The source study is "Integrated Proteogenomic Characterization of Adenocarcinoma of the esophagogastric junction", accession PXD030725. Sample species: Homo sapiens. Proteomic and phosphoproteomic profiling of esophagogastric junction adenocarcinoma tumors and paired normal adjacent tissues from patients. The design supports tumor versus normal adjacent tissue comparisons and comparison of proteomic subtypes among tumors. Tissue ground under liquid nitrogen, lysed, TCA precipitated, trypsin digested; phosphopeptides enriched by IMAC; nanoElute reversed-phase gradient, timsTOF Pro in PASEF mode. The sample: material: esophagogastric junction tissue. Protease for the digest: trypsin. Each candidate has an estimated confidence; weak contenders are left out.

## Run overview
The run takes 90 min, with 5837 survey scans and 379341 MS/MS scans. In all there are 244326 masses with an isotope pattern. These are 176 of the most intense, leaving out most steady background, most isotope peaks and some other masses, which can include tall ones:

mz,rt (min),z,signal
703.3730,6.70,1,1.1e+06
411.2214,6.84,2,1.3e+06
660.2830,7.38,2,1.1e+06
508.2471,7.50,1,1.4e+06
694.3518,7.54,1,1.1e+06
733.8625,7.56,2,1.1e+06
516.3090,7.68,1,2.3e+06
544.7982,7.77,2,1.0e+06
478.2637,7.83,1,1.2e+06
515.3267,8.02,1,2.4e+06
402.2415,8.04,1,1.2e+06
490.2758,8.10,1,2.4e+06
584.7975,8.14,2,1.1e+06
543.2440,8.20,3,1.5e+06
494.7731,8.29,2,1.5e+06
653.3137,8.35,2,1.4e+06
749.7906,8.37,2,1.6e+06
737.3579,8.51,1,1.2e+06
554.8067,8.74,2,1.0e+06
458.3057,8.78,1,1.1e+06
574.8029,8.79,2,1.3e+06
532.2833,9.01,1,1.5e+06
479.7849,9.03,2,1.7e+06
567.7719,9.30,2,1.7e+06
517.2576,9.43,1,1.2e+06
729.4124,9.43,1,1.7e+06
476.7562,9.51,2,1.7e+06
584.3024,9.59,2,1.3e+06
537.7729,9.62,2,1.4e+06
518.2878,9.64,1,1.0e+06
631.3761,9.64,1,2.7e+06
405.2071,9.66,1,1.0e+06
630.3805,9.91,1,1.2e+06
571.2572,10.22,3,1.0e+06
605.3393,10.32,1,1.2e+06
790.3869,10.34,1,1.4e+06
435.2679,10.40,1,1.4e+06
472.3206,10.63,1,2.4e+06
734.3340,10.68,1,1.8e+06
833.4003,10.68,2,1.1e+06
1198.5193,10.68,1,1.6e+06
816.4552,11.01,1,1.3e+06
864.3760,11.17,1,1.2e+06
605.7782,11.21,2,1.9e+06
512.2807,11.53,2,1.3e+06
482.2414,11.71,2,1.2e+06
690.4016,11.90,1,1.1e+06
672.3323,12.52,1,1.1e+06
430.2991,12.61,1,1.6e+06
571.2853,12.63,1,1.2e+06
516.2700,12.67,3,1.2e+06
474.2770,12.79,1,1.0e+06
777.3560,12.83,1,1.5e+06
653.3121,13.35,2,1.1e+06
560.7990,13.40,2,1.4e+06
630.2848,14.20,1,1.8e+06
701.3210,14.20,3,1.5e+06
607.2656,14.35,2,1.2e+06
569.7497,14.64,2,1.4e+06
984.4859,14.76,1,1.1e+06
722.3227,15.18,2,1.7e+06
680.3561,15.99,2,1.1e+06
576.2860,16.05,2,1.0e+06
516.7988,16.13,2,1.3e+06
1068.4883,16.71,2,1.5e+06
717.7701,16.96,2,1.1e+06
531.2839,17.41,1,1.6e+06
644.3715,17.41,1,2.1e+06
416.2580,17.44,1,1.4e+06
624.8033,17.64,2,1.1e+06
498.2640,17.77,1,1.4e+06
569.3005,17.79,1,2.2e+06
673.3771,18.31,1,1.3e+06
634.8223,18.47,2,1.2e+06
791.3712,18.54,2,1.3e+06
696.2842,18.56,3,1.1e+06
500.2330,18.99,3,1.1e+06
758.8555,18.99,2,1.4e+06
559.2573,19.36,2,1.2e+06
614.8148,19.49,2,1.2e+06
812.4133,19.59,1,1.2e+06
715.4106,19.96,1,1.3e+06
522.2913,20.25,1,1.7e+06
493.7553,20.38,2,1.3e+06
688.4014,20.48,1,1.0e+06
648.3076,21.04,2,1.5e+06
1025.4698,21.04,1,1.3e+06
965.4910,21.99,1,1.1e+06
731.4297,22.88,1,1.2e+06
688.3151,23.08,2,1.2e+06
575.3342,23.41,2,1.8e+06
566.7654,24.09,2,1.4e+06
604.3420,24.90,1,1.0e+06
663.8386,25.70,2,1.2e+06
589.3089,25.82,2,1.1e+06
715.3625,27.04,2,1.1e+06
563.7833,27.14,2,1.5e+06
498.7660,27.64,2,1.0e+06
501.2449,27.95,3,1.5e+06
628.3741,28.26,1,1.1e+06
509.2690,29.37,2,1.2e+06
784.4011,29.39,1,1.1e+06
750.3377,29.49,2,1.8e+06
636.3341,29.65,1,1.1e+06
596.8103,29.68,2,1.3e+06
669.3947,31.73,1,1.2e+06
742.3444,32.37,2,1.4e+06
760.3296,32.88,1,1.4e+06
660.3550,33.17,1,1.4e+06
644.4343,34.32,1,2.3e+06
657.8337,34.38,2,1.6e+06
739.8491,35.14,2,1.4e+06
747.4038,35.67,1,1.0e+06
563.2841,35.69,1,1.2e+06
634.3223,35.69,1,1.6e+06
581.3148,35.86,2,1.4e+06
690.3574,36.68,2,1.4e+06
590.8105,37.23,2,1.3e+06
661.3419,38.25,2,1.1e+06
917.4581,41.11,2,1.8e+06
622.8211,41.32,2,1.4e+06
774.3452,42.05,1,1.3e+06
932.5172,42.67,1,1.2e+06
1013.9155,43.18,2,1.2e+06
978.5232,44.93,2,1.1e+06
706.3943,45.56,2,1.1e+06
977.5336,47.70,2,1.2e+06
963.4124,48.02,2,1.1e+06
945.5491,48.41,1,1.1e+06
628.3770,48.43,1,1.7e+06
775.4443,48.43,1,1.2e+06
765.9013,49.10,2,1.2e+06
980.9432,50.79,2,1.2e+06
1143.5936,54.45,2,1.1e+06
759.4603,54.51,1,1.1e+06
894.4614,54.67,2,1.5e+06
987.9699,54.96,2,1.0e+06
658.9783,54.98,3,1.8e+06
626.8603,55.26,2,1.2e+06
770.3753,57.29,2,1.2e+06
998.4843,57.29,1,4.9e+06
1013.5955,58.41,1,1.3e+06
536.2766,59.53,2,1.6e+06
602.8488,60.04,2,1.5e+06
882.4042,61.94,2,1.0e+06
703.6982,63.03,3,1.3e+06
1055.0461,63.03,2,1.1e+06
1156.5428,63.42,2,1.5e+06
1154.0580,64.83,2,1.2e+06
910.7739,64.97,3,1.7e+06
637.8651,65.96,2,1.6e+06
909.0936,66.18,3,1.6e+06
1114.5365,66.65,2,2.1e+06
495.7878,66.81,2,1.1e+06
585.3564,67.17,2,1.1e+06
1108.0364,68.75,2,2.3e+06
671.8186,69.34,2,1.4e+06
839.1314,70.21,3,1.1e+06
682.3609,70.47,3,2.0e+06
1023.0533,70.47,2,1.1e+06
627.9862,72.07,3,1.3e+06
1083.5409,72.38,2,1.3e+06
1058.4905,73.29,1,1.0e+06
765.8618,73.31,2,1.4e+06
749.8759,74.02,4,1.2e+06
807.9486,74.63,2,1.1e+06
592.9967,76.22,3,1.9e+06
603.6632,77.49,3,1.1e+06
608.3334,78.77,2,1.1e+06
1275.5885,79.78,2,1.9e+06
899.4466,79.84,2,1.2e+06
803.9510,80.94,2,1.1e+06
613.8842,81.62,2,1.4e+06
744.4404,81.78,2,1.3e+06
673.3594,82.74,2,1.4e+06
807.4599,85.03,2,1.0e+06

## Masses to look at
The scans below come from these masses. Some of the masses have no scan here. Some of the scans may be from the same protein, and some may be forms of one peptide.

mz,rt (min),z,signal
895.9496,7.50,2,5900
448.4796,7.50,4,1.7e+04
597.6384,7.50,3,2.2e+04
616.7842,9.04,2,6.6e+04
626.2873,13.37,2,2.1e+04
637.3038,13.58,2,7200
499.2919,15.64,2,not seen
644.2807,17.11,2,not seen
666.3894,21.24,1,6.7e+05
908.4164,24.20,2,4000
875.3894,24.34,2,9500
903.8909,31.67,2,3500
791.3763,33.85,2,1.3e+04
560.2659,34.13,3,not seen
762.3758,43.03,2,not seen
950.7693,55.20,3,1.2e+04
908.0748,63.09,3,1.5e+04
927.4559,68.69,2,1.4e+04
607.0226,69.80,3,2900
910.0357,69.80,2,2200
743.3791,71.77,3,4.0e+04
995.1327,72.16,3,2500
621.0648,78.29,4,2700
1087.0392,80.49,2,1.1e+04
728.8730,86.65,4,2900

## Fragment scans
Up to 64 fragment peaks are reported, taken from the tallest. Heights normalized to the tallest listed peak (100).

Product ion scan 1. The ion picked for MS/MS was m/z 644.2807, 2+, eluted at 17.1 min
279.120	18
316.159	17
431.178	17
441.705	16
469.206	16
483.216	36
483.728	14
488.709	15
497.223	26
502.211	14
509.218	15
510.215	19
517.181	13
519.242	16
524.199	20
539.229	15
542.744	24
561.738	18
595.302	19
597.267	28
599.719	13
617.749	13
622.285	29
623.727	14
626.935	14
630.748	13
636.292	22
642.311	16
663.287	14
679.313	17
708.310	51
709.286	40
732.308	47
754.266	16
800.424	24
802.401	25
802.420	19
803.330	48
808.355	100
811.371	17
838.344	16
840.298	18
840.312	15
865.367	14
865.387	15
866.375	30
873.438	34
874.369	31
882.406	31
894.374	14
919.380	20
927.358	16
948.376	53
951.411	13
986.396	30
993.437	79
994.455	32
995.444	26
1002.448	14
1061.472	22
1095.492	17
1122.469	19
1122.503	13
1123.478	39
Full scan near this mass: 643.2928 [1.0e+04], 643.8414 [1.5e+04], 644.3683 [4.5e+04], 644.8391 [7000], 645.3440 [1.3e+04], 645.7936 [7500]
Peptide call: ADVQAHGEGQEF (secure, 99%)
From: Inter-alpha-trypsin inhibitor heavy chain H1 (ITIH1, P19827)
Explained peaks: 488.71 is b10-NH3++, 497.22 is b10++, 542.74 is y10-NH3++, 561.74 is b11++, 622.29 is b6, 679.31 is b7, 803.33 is y7, 808.36 is b8, 865.39 is b9, 874.37 is y8, 993.44 is b10, 1122.47 is b11

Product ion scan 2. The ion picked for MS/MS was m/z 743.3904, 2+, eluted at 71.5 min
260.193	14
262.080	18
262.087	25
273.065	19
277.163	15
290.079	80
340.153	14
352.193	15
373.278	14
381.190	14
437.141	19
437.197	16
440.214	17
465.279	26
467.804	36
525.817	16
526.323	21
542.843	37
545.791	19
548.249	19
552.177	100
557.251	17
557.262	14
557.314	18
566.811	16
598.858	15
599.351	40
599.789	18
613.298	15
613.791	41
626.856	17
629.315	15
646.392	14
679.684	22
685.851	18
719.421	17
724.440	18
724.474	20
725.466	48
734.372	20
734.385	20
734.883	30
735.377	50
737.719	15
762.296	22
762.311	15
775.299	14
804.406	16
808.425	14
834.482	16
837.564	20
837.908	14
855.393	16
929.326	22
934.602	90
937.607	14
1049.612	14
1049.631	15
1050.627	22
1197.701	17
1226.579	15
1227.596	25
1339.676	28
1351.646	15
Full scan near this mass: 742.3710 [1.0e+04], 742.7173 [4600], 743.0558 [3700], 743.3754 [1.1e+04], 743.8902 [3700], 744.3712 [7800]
Peptide call: C(+57.02)EFDPLHTLLLK (secure, 99%)
From: Cordon-bleu protein-like 1 (COBLL1, Q53SF7)
Explained peaks: 260.19 is y2, 262.09 is a2, 290.08 is b2, 352.19 is LHT internal, 373.28 is y3, 437.14 is b3, 465.28 is LHTL internal, 467.80 is y8++, 548.25 is b9-H2O++, 552.18 is b4, 557.25 is b9++, 598.86 is y10++, 613.79 is b10++, 724.47 is y6, 734.39 is precursor-H2O++, 734.88 is precursor-NH3++, 762.31 is b6, 837.56 is y7, 934.60 is y8, 1049.63 is y9, 1226.58 is b10, 1339.68 is b11

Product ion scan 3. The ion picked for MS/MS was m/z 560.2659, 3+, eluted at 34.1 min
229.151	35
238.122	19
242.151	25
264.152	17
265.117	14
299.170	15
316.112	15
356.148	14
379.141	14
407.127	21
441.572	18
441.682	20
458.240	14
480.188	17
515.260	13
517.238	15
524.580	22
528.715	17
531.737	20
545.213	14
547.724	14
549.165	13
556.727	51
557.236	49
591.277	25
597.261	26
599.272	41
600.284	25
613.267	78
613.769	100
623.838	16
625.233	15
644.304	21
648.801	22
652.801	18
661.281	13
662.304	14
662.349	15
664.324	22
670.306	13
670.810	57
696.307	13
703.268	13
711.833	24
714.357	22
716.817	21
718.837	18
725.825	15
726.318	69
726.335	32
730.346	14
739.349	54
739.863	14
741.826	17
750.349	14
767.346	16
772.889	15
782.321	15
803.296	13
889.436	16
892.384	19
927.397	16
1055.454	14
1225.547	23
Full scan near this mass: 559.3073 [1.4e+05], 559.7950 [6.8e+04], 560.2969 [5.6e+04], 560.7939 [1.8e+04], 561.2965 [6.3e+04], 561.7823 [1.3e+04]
Peptide call: YTC(+57.02)HVQHEGLPQPL (outside chance, 35%)
From: HLA class I histocompatibility antigen, alpha chain F (HLA-F, P30511), if the peptide is right
Explained peaks: 229.15 is y2, 265.12 is b2, 547.72 is b9-H2O++, 556.73 is b9++, 613.27 is b10++, 613.77 is b10++ 13C, 652.80 is b11-H2O++, 661.28 is b5, 716.82 is b12-H2O++, 725.83 is b12++, 1055.45 is b8, 1225.55 is b10

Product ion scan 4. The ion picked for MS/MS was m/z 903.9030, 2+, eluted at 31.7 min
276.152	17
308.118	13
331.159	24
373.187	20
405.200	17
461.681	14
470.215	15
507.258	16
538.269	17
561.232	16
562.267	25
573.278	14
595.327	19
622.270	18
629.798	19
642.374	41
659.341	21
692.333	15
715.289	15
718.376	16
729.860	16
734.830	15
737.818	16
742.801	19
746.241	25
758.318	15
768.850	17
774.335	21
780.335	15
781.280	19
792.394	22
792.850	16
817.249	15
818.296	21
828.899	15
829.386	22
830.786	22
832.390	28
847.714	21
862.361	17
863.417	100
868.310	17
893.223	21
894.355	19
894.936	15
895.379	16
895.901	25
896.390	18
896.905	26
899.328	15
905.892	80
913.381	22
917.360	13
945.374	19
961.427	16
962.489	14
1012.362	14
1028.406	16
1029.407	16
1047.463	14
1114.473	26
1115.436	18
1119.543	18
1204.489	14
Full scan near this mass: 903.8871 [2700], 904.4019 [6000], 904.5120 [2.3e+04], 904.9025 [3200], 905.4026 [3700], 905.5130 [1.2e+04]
Peptide call: C(+47.98)HEDNVVVAVDSTTNR (outside chance, 35%)
From: Translation initiation factor eIF2B subunit epsilon (EIF2B5, Q13144), if the peptide is right
Explained peaks: 373.19 is y3-NH3, 746.24 is b6, 792.39 is y7, 863.42 is y8, 895.38 is precursor-NH3++, 962.49 is y9, 1114.47 is b10

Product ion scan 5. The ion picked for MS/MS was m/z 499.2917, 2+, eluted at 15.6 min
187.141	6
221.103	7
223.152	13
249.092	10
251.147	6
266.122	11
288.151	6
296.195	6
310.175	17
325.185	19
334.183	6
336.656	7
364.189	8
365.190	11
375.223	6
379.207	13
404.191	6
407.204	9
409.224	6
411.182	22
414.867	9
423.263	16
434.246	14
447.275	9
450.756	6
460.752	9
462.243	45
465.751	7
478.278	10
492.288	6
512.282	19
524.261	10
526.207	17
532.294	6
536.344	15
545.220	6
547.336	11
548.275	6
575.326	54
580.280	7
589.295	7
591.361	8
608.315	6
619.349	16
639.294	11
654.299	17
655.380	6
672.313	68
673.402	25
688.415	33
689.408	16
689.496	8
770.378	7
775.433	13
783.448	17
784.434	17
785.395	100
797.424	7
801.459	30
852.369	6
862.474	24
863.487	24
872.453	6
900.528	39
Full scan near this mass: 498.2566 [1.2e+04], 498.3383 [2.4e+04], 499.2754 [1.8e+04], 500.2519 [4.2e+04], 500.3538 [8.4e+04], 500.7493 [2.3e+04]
Peptide call: PVQHLIYK (secure, 99%)
From: Fibroleukin (FGL2, Q14314)
Explained peaks: 310.18 is y2, 325.19 is b3, 365.19 is VQH internal, 379.21 is QHL internal, 423.26 is y3, 462.24 is b4, 478.28 is VQHL internal, 492.29 is QHLI internal, 536.34 is y4, 547.34 is a5, 575.33 is b5, 673.40 is y5, 688.42 is b6, 784.43 is y6-NH3, 801.46 is y6, 900.53 is y7

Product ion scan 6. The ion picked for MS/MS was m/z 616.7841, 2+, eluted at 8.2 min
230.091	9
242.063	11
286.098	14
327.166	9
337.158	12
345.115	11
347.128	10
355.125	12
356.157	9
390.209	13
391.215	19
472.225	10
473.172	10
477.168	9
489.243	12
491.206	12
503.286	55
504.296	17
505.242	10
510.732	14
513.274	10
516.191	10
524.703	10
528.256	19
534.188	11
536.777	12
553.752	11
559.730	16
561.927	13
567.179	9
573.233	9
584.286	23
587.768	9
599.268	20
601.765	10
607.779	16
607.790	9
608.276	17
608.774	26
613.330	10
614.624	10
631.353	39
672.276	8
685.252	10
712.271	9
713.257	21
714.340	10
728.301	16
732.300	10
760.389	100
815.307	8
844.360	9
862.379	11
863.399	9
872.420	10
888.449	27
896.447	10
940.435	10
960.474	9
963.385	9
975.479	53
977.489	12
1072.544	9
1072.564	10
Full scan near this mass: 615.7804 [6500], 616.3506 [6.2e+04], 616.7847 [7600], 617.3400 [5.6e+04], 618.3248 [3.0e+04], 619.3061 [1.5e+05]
Peptide call: C(+57.02)PSQEQIQSR (secure, 99%)
From: Fibroleukin (FGL2, Q14314)
Explained peaks: 230.09 is a2, 390.21 is y3, 503.29 is y4, 528.26 is y9-NH3++, 536.78 is y9++, 607.78 is precursor-H2O++, 608.28 is precursor-NH3++, 608.77 is precursor-NH3++ 13C, 613.33 is y5-H2O, 631.35 is y5, 712.27 is b6-H2O, 713.26 is b6-NH3, 760.39 is y6, 888.45 is y7, 975.48 is y8, 1072.54 is y9

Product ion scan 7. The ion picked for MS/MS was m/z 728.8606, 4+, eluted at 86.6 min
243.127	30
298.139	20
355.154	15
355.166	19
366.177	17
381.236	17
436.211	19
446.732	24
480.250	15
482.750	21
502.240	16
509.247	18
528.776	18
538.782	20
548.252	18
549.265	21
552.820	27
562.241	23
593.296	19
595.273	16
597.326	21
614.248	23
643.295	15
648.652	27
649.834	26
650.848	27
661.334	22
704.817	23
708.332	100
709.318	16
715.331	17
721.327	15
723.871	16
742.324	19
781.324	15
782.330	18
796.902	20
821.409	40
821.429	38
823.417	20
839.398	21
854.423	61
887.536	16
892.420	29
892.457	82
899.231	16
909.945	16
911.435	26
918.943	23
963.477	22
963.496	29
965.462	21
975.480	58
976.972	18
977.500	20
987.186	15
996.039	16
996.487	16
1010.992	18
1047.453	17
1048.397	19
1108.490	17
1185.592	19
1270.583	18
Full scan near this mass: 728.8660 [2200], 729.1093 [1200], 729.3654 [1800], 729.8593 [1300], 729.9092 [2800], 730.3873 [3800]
Peptide call: AADHLEALAAIEDFFLEHEALGISMAK (probable, 90%)
From: Translation initiation factor eIF2B subunit epsilon (EIF2B5, Q13144)
Explained peaks: 366.18 is DHL internal, 446.73 is b9++, 528.78 is y10++, 538.78 is b11++, 593.30 is y11++, 649.83 is y12++, 708.33 is b7, 796.90 is y14++, 821.41 is b8, 854.42 is y15++, 892.46 is b9, 909.95 is y16-H2O++, 918.94 is y16++, 963.50 is b10, 975.48 is y17++, 1010.99 is y18++, 1185.59 is y11

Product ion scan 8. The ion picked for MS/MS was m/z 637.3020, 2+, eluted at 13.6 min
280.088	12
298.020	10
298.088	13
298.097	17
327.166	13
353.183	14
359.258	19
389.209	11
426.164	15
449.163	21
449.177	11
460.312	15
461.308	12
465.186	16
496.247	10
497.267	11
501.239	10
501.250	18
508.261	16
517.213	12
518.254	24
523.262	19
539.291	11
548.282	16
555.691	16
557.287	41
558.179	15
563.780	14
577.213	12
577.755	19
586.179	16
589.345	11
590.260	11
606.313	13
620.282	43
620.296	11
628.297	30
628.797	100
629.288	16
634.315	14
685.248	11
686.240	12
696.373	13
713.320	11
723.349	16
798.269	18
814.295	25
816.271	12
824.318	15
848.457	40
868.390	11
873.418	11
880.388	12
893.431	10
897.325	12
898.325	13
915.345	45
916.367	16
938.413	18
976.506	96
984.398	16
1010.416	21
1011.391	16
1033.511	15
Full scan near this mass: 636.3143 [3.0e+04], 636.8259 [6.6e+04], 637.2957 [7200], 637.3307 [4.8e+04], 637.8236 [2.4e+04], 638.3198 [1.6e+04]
Peptide call: C(+57.02)HQC(+57.02)VETIVK (secure, 99%)
From: Ankyrin repeat and KH domain-containing protein 1 (ANKHD1, Q8IWZ3)
Explained peaks: 280.09 is b2-H2O, 298.10 is b2, 359.26 is y3, 449.18 is b7-H2O++, 460.31 is y4, 548.28 is y9-H2O++, 557.29 is y9++, 586.18 is b4, 589.35 is y5, 628.30 is precursor-H2O++, 628.80 is precursor-NH3++, 685.25 is b5, 814.30 is b6, 848.46 is y7, 897.33 is b7-H2O, 898.33 is b7-NH3, 915.35 is b7, 976.51 is y8, 1010.42 is b8-H2O, 1011.39 is b8-NH3

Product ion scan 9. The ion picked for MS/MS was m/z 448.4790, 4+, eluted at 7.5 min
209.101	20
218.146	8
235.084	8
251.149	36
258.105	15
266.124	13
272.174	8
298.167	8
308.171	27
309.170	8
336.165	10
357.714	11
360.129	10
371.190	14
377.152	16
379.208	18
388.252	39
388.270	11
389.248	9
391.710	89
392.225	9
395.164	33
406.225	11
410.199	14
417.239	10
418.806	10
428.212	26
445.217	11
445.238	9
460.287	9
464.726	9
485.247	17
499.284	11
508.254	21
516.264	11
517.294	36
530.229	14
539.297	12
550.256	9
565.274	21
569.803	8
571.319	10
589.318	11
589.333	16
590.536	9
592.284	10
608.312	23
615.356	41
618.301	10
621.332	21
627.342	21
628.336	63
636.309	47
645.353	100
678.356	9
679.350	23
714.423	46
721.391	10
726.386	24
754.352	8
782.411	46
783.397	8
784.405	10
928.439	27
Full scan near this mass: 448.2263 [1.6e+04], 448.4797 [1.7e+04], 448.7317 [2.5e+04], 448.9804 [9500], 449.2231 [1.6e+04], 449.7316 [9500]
Peptide call: AHVAHHPISDHEATLR (secure, 99%)
From: HLA class I histocompatibility antigen, alpha chain F (HLA-F, P30511)
Explained peaks: 209.10 is b2, 308.17 is b3, 379.21 is b4, 389.25 is y3, 460.29 is y4, 464.73 is y8++, 516.26 is b5, 569.80 is y10++, 571.32 is y5-H2O, 589.33 is y5, 726.39 is y6, 783.40 is y14-NH3++, 928.44 is y8

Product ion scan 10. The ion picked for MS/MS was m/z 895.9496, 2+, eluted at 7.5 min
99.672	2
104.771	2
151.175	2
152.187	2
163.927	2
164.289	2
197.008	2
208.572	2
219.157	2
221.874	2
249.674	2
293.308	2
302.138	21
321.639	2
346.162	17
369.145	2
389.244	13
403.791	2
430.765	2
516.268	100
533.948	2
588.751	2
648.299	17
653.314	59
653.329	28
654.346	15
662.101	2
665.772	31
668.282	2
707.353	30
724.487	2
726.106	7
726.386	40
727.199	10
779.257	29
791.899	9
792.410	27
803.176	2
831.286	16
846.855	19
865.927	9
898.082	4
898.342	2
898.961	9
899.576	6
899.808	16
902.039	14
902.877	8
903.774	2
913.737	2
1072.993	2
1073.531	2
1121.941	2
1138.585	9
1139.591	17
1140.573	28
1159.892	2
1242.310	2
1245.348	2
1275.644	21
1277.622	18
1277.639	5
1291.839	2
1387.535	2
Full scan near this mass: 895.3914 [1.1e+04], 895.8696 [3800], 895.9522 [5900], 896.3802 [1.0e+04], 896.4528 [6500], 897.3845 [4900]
The same neutral mass as scan 9, at another charge and at about the same time. Recurring here: scan 9's b5, y3 and y6.
Peptide call: AHVAHHPISDHEATLR (probable, 90%)
From: HLA class I histocompatibility antigen, alpha chain F (HLA-F, P30511)
Explained peaks: 346.16 is AHH internal, 389.24 is y3, 516.27 is b5, 653.33 is b6, 726.39 is y6, 791.90 is y14++, 1138.59 is y10, 1275.64 is y11

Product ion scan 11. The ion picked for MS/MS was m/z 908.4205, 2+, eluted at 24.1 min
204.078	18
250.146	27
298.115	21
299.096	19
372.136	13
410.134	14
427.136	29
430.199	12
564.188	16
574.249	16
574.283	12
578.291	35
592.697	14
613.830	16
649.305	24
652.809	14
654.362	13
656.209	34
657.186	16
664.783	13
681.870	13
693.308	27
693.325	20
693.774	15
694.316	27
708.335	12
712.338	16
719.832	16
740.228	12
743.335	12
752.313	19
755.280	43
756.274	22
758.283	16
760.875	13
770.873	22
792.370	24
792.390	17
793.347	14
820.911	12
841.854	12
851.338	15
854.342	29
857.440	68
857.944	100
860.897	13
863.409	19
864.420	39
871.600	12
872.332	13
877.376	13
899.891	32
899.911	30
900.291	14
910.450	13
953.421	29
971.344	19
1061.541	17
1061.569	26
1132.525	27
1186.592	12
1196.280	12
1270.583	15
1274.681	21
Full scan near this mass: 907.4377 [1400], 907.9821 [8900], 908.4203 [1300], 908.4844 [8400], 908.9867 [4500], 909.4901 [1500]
Peptide call: C(+57.02)HEDNVVVAVDSTTNR (secure, 99%)
From: Translation initiation factor eIF2B subunit epsilon (EIF2B5, Q13144)
Explained peaks: 427.14 is b3, 578.29 is y5, 656.21 is b5, 693.31 is y6, 755.28 is b6, 792.39 is y7, 854.34 is b7, 863.41 is y8, 899.91 is precursor-NH3++, 953.42 is b8, 1061.57 is y10, 1274.68 is y12

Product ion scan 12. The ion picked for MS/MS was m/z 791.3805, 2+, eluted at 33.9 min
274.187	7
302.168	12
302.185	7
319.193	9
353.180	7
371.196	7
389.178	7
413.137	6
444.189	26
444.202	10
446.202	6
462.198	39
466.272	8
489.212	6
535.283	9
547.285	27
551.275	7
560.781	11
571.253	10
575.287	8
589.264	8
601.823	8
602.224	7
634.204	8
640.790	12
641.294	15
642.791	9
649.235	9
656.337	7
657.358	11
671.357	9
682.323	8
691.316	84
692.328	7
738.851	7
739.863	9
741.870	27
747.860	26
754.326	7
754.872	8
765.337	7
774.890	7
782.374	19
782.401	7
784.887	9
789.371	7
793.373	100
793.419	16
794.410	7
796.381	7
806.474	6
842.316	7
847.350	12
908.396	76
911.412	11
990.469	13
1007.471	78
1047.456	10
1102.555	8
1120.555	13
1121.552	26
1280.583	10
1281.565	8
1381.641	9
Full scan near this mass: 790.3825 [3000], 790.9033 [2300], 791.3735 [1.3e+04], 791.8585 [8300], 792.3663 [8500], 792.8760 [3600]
Peptide call: SITC(+57.02)LVDEEEMKK (secure, 99%)
From: Inter-alpha-trypsin inhibitor heavy chain H1 (ITIH1, P19827)
Explained peaks: 302.17 is b3, 444.19 is b4-H2O, 462.20 is b4, 535.28 is y4, 547.29 is a5, 560.78 is y9++, 575.29 is b5, 640.79 is y10++, 641.29 is y10++ 13C, 656.34 is b6-H2O, 682.32 is y11-H2O++, 691.32 is y11++, 738.85 is y12-H2O++, 747.86 is y12++, 782.37 is precursor-H2O++, 789.37 is b7, 793.37 is y6, 908.40 is y7, 1007.47 is y8, 1047.46 is b9, 1102.56 is y9-H2O, 1120.56 is y9, 1280.58 is y10, 1381.64 is y11

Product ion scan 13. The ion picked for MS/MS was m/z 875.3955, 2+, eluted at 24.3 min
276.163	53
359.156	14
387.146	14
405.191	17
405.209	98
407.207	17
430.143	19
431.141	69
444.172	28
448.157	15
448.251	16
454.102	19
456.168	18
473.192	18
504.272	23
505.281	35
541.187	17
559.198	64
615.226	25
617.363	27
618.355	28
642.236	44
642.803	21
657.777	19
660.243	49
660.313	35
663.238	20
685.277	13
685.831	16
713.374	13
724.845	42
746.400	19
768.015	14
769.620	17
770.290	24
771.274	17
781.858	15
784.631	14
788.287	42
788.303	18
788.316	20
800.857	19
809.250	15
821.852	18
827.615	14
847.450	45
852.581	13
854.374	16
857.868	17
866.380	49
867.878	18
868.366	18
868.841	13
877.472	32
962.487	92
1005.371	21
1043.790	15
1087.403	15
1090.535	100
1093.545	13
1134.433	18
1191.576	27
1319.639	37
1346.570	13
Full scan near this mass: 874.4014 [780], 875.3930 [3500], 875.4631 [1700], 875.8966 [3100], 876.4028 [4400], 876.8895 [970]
Peptide call: DGEEQTQDTELVETR (secure, 99%)
From: HLA class I histocompatibility antigen, alpha chain F (HLA-F, P30511)
Explained peaks: 276.16 is y2, 359.16 is EQT internal, 405.21 is y3, 431.14 is b4, 444.17 is GEEQ internal, 504.27 is y4, 541.19 is b5-H2O, 559.20 is b5, 617.36 is y5, 642.24 is b6-H2O, 660.24 is b6, 660.31 is y11++, 724.85 is y12++, 746.40 is y6, 770.29 is b7-H2O, 771.27 is b7-NH3, 788.30 is b7, 847.45 is y7, 866.38 is precursor-H2O++, 962.49 is y8, 1090.54 is y9, 1191.58 is y10, 1319.64 is y11

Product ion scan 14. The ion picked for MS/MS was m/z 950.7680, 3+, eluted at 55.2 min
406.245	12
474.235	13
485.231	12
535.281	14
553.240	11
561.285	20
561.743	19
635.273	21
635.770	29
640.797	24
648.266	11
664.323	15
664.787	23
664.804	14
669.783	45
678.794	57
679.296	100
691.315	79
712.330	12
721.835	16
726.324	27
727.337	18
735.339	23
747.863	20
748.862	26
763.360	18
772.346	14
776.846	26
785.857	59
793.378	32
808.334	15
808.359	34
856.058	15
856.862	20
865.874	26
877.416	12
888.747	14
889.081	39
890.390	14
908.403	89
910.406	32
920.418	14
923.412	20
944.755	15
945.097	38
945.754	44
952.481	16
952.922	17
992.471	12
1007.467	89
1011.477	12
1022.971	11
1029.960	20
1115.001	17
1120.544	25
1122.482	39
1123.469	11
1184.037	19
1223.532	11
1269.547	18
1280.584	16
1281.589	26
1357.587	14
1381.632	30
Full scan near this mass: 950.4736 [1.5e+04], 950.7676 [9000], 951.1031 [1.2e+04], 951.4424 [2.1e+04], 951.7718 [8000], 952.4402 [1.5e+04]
Compared with scan 12, this peptide measures about 1268.54 Da heavier. Recurring here: scan 12's y7, y8, y9, y10, y10++, y11, y11++ and y12++.
Peptide call: ADVQAHGEGQEFSITC(+57.02)LVDEEEMKK (secure, 99%)
From: Inter-alpha-trypsin inhibitor heavy chain H1 (ITIH1, P19827)
Explained peaks: 406.25 is y3, 474.24 is TC(+57.02)LV internal, 485.23 is b5, 535.28 is y4, 553.24 is b11-NH3++, 561.74 is b11++, 635.27 is b12++, 635.77 is b12++ 13C, 640.80 is y10++, 664.32 is y5, 669.78 is b13-H2O++, 678.79 is b13++, 691.32 is y11++, 726.32 is b14-H2O++, 735.34 is b14++, 747.86 is y12++, 776.85 is b15-H2O++, 785.86 is b15++, 793.38 is y6, 808.36 is b8, 856.86 is b16-H2O++, 865.87 is b16++, 888.75 is y23+++, 889.08 is y23+++ 13C, 890.39 is y7-H2O, 908.40 is y7, 920.42 is y15-H2O++, 944.76 is precursor-H2O+++, 945.10 is precursor-NH3+++, 1007.47 is y8, 1115.00 is y19++, 1120.54 is y9, 1122.48 is b11, 1269.55 is b12, 1280.58 is y10, 1381.63 is y11

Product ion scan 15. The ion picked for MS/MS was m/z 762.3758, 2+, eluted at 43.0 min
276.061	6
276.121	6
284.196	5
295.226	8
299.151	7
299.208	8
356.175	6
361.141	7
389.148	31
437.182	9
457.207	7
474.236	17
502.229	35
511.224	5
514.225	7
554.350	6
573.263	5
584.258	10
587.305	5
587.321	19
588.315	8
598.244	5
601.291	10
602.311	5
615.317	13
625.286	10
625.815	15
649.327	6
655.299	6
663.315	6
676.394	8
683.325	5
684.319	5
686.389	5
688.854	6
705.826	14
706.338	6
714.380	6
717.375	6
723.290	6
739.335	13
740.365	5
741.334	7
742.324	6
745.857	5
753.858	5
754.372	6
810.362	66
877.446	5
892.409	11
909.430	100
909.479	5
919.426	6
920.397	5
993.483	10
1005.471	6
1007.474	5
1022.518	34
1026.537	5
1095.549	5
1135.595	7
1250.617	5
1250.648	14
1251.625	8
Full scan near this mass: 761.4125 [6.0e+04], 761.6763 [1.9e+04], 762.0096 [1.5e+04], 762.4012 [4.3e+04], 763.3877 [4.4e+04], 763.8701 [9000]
Peptide call: IC(+57.02)DLLVANNHFAH (secure, 99%)
From: Inter-alpha-trypsin inhibitor heavy chain H1 (ITIH1, P19827)
Explained peaks: 284.20 is LVA internal, 389.15 is b3, 474.24 is a4, 502.23 is b4, 587.32 is a5, 615.32 is b5, 625.29 is y5, 625.82 is y11++, 649.33 is b11++, 686.39 is a6, 705.83 is y12++, 714.38 is b6, 739.34 is y6, 753.86 is precursor-NH3++, 810.36 is y7, 892.41 is y8-NH3, 909.43 is y8, 1005.47 is y9-NH3, 1022.52 is y9, 1135.60 is y10, 1250.62 is y11

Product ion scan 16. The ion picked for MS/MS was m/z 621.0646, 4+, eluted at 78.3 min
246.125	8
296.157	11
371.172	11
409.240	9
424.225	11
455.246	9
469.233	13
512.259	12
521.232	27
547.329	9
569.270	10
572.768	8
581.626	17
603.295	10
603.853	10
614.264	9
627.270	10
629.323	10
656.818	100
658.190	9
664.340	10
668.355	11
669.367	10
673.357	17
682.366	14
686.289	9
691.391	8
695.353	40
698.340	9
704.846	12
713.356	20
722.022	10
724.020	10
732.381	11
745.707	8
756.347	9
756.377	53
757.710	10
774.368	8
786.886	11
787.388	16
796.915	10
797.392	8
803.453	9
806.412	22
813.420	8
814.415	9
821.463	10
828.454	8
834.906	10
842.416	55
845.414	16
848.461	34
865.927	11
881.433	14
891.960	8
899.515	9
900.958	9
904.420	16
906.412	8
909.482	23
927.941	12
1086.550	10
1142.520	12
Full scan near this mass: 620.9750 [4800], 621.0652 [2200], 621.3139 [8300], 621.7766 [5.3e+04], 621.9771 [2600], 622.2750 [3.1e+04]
Peptide call: LTPPLC(+57.02)LNFLGLTHMDSSISHK (probable, 90%)
From: G-protein coupled receptor-associated protein LMBRD2 (LMBRD2, Q68DH5)
Explained peaks: 296.16 is TPP internal, 371.17 is PLC(+57.02) internal, 409.24 is b4, 521.23 is y9++, 656.82 is y12++, 664.34 is b6-H2O, 682.37 is b6, 695.35 is PPLC(+57.02)LN internal, 704.85 is y13-NH3++, 713.36 is y13++, 724.02 is y19+++, 756.35 is y7-NH3, 756.38 is y20+++, 786.89 is y14++, 787.39 is y14++ 13C, 834.91 is y15-H2O++, 891.96 is y16-NH3++, 904.42 is y8, 909.48 is b8, 1142.52 is y10

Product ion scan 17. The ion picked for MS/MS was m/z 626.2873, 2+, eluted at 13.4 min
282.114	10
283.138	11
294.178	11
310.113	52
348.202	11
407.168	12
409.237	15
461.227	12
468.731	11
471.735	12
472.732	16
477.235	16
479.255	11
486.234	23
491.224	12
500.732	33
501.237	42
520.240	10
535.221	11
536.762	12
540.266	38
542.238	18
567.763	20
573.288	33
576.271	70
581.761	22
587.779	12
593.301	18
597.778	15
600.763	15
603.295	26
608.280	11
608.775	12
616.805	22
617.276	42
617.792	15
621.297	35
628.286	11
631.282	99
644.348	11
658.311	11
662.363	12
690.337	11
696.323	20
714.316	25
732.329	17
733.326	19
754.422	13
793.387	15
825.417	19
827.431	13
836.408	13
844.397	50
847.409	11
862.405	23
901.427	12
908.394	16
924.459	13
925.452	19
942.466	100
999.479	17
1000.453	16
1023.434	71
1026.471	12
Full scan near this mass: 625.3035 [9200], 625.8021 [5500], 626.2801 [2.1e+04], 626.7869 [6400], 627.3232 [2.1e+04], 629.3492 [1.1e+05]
Peptide call: GDHPLTPGSHYA (secure, 99%)
From: Calcium release-activated calcium channel protein 1 (ORAI1, Q96D31)
Explained peaks: 282.11 is a3, 310.11 is b3, 348.20 is HPL internal, 407.17 is b4, 471.74 is y9++, 491.22 is b10-H2O++, 540.27 is y10++, 542.24 is PGSHY internal, 581.76 is b11++, 593.30 is a6, 597.78 is y11++, 603.30 is b6-H2O, 617.28 is precursor-H2O++, 621.30 is b6, 631.28 is y6, 714.32 is y7-H2O, 732.33 is y7, 844.40 is b9-H2O, 862.41 is b9, 924.46 is y9-H2O, 942.47 is y9

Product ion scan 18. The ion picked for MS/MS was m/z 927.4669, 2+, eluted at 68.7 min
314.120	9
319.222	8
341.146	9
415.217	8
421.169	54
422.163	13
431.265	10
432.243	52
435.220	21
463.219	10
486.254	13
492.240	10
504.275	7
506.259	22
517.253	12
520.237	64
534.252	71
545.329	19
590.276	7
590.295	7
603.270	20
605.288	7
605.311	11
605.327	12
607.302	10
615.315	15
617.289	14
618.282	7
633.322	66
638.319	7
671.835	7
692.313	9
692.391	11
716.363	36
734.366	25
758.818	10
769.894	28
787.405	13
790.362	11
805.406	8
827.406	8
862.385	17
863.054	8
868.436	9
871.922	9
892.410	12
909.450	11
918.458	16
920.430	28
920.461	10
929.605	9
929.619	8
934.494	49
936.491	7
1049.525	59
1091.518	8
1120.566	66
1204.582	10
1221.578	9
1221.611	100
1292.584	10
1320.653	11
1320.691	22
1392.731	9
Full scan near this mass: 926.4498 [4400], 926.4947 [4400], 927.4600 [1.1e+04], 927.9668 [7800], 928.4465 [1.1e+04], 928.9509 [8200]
Peptide call: ISDFAVTADGNAFIGDIK (secure, 99%)
From: Inter-alpha-trypsin inhibitor heavy chain H1 (ITIH1, P19827)
Explained peaks: 415.22 is y4-NH3, 421.17 is SDFA internal, 432.24 is y4, 435.22 is a4, 463.22 is b4, 506.26 is a5, 534.25 is b5, 545.33 is y5, 605.33 is a6, 615.32 is b6-H2O, 633.32 is b6, 692.39 is y6, 716.36 is b7-H2O, 734.37 is b7, 769.89 is y15++, 787.41 is b8-H2O, 805.41 is b8, 827.41 is y16++, 918.46 is precursor-H2O++, 920.43 is b9, 934.49 is y9, 1049.53 is y10, 1091.52 is b11, 1120.57 is y11, 1204.58 is y12-NH3, 1221.61 is y12, 1292.58 is b13-NH3, 1320.69 is y13

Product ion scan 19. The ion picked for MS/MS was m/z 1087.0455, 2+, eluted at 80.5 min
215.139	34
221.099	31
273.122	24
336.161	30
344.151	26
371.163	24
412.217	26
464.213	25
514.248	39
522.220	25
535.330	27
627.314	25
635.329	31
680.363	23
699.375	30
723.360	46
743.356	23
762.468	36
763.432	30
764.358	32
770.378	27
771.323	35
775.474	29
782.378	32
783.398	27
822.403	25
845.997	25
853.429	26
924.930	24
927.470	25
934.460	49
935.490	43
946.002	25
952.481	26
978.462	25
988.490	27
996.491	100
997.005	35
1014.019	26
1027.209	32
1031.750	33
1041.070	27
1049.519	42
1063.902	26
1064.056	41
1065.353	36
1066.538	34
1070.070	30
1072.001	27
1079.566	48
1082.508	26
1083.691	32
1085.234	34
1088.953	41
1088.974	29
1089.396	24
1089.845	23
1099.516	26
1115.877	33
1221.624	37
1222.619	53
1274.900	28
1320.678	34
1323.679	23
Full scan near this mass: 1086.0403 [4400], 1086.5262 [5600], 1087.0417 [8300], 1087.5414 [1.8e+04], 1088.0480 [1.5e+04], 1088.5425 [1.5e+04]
Against scan 18, this peptide measures about 319.16 Da heavier. Shared peaks include scan 18's y10, y12 and y13. Shifted by that mass: that scan's b4 to 782.38 (b7 here), b6 to 952.48 (b9 here).
Peptide call: TAFISDFAVTADGNAFIGDIK (probable, 90%)
From: Inter-alpha-trypsin inhibitor heavy chain H1 (ITIH1, P19827)
Explained peaks: 763.43 is y7, 764.36 is b7-H2O, 782.38 is b7, 927.47 is y18++, 934.46 is b9-H2O, 952.48 is b9, 1049.52 is y10, 1221.62 is y12, 1222.62 is y12 13C, 1320.68 is y13

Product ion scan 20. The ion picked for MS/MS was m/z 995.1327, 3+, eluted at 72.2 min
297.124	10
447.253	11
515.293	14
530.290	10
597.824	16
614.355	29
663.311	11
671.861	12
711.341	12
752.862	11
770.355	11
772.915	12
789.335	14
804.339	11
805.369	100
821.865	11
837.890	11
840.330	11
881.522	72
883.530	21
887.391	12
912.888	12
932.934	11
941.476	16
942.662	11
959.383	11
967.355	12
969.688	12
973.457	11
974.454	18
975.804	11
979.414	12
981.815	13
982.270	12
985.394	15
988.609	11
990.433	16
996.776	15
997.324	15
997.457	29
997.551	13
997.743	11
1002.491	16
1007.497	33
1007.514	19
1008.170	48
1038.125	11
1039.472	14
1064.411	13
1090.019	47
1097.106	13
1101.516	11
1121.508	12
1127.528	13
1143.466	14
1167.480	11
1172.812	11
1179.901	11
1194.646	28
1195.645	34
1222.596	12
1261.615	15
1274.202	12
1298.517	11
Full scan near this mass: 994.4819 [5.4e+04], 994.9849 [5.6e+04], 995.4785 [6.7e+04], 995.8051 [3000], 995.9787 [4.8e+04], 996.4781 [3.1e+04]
Peptide call: INPSETYPAFC(+57.02)TTC(+57.02)FPSEPGLVGPSVR (uncertain, 60%)
From: Methionine--tRNA ligase, mitochondrial (MARS2, Q96GW9), if the peptide is right
Explained peaks: 515.29 is y5, 597.82 is y12++, 614.36 is y6, 805.37 is b7, 881.52 is y9, 973.46 is b9, 997.46 is y18-NH3++, 1090.02 is y20++, 1194.65 is y12, 1195.65 is y12 13C

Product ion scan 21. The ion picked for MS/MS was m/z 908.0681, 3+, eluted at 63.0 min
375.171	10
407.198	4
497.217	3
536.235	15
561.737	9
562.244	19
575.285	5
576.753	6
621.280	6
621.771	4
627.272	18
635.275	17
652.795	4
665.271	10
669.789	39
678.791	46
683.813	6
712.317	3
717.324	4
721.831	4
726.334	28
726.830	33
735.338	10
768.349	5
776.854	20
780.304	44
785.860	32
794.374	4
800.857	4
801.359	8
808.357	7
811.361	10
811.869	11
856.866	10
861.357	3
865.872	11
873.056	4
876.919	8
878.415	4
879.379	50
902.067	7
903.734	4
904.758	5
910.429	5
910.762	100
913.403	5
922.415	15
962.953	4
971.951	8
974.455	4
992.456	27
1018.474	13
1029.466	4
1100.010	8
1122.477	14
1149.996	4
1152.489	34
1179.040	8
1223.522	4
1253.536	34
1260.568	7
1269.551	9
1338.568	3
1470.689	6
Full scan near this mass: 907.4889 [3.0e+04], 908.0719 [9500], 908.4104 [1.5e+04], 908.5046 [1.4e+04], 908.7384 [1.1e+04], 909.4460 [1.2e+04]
Compared with scan 14, this peptide measures about 128.10 Da lighter. Recurring here: that scan's b11, b11++, b12, b12++, b13++, b14++, b15++ and b16++. Shifted by that mass: scan 14's y5 to 536.24 (y4 here), y6 to 665.27 (y5 here), y7 to 780.30 (y6 here), y8 to 879.38 (y7 here), y9 to 992.46 (y8 here).
Peptide call: ADVQAHGEGQEFSITC(+57.02)LVDEEEMK (secure, 99%)
From: Inter-alpha-trypsin inhibitor heavy chain H1 (ITIH1, P19827)
Explained peaks: 375.17 is ITC(+57.02) internal, 407.20 is y3, 497.22 is b10++, 536.24 is y4, 561.74 is b11++, 576.75 is y9++, 627.27 is y10++, 635.28 is b12++, 665.27 is y5, 669.79 is b13-H2O++, 678.79 is b13++, 683.81 is y11++, 726.33 is b14-H2O++, 726.83 is b14-NH3++, 735.34 is b14++, 776.85 is b15-H2O++, 780.30 is y6, 785.86 is b15++, 800.86 is y13++, 808.36 is b8, 856.87 is b16-H2O++, 861.36 is y7-H2O, 865.87 is b16++, 879.38 is y7, 902.07 is precursor-H2O+++, 913.40 is b17-H2O++, 922.42 is b17++, 962.95 is b18-H2O++, 971.95 is b18++, 974.46 is y8-H2O, 992.46 is y8, 1029.47 is b19++, 1122.48 is b11, 1150.00 is b21-NH3++, 1152.49 is y9, 1253.54 is y10, 1269.55 is b12, 1338.57 is b13-H2O

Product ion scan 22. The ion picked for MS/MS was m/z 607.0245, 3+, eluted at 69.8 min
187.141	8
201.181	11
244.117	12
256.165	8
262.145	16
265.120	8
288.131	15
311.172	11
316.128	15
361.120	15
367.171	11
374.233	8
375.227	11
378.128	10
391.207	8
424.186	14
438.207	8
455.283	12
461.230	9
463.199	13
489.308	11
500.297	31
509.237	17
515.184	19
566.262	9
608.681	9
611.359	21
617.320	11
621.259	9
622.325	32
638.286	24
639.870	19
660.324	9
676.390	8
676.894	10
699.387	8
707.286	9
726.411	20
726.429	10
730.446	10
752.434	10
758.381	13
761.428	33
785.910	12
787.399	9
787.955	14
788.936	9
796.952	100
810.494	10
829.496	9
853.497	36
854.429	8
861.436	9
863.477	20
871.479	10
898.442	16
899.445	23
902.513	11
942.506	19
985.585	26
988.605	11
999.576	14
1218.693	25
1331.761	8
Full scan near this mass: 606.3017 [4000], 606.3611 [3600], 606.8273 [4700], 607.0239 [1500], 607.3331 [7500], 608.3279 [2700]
Peptide call: ILAATAGHVGVVEILLDK (secure, 99%)
From: Ankyrin repeat and KH domain-containing protein 1 (ANKHD1, Q8IWZ3)
Explained peaks: 256.17 is LAA internal, 262.15 is y2, 367.17 is TAGH internal, 375.23 is y3, 455.28 is VEIL internal, 611.36 is y11++, 639.87 is y12++, 730.45 is y6, 752.43 is y15-H2O++, 761.43 is y15++, 787.96 is y16-H2O++, 796.95 is y16++, 829.50 is y7, 853.50 is y17++, 985.59 is y9, 1218.69 is b13, 1331.76 is b14

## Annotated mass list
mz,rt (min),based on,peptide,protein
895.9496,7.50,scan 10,AHVAHHPISDHEATLR,HLA-F
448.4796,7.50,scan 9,AHVAHHPISDHEATLR,HLA-F
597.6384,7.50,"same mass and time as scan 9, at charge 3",AHVAHHPISDHEATLR,HLA-F
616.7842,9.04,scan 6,C(+57.02)PSQEQIQSR,FGL2
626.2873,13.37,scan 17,GDHPLTPGSHYA,ORAI1
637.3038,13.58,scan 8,C(+57.02)HQC(+57.02)VETIVK,ANKHD1
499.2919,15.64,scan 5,PVQHLIYK,FGL2
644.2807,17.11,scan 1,ADVQAHGEGQEF,ITIH1
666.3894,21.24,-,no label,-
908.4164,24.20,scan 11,C(+57.02)HEDNVVVAVDSTTNR,EIF2B5
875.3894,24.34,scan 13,DGEEQTQDTELVETR,HLA-F
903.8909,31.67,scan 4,C(+47.98)HEDNVVVAVDSTTNR (only a guess),"EIF2B5, if the peptide is right"
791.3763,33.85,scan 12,SITC(+57.02)LVDEEEMKK,ITIH1
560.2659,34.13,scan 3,YTC(+57.02)HVQHEGLPQPL (only a guess),"HLA-F, if the peptide is right"
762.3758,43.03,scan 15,IC(+57.02)DLLVANNHFAH,ITIH1
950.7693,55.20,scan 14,ADVQAHGEGQEFSITC(+57.02)LVDEEEMKK,ITIH1
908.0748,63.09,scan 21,ADVQAHGEGQEFSITC(+57.02)LVDEEEMK,ITIH1
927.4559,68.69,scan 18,ISDFAVTADGNAFIGDIK,ITIH1
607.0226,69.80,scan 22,ILAATAGHVGVVEILLDK,ANKHD1
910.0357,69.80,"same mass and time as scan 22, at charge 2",ILAATAGHVGVVEILLDK,ANKHD1
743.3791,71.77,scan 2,C(+57.02)EFDPLHTLLLK,COBLL1
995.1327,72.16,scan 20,INPSETYPAFC(+57.02)TTC(+57.02)FPSEPGLVGPSVR (uncertain),"MARS2, if the peptide is right"
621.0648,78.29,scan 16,LTPPLC(+57.02)LNFLGLTHMDSSISHK,LMBRD2
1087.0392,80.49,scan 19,TAFISDFAVTADGNAFIGDIK,ITIH1
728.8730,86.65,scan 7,AADHLEALAAIEDFFLEHEALGISMAK,EIF2B5

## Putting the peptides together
- Scans 1, 12, 14, 15, 18, 19 and 21: 7 peptides of Inter-alpha-trypsin inhibitor heavy chain H1 (ITIH1, P19827). These scans cover residues 94-114, 267-279 and 525-549 of its 911 residues.
- Scans 5 and 6: 2 peptides of Fibroleukin (FGL2, Q14314). These scans cover residues 194-211 of its 439 residues.
- Scans 7 and 11: 2 peptides of Translation initiation factor eIF2B subunit epsilon (EIF2B5, Q13144). These scans cover residues 196-211 and 639-665 of its 721 residues. Scan 4 may belong here too.
- Scans 8 and 22: 2 peptides of Ankyrin repeat and KH domain-containing protein 1 (ANKHD1, Q8IWZ3). These scans cover residues 1093-1110 and 1406-1415 of its 2542 residues.
- Scans 9, 10 and 13: 2 peptides of HLA class I histocompatibility antigen, alpha chain F (HLA-F, P30511). These scans cover residues 208-223 and 241-255 of its 346 residues. Scan 3 may belong here too.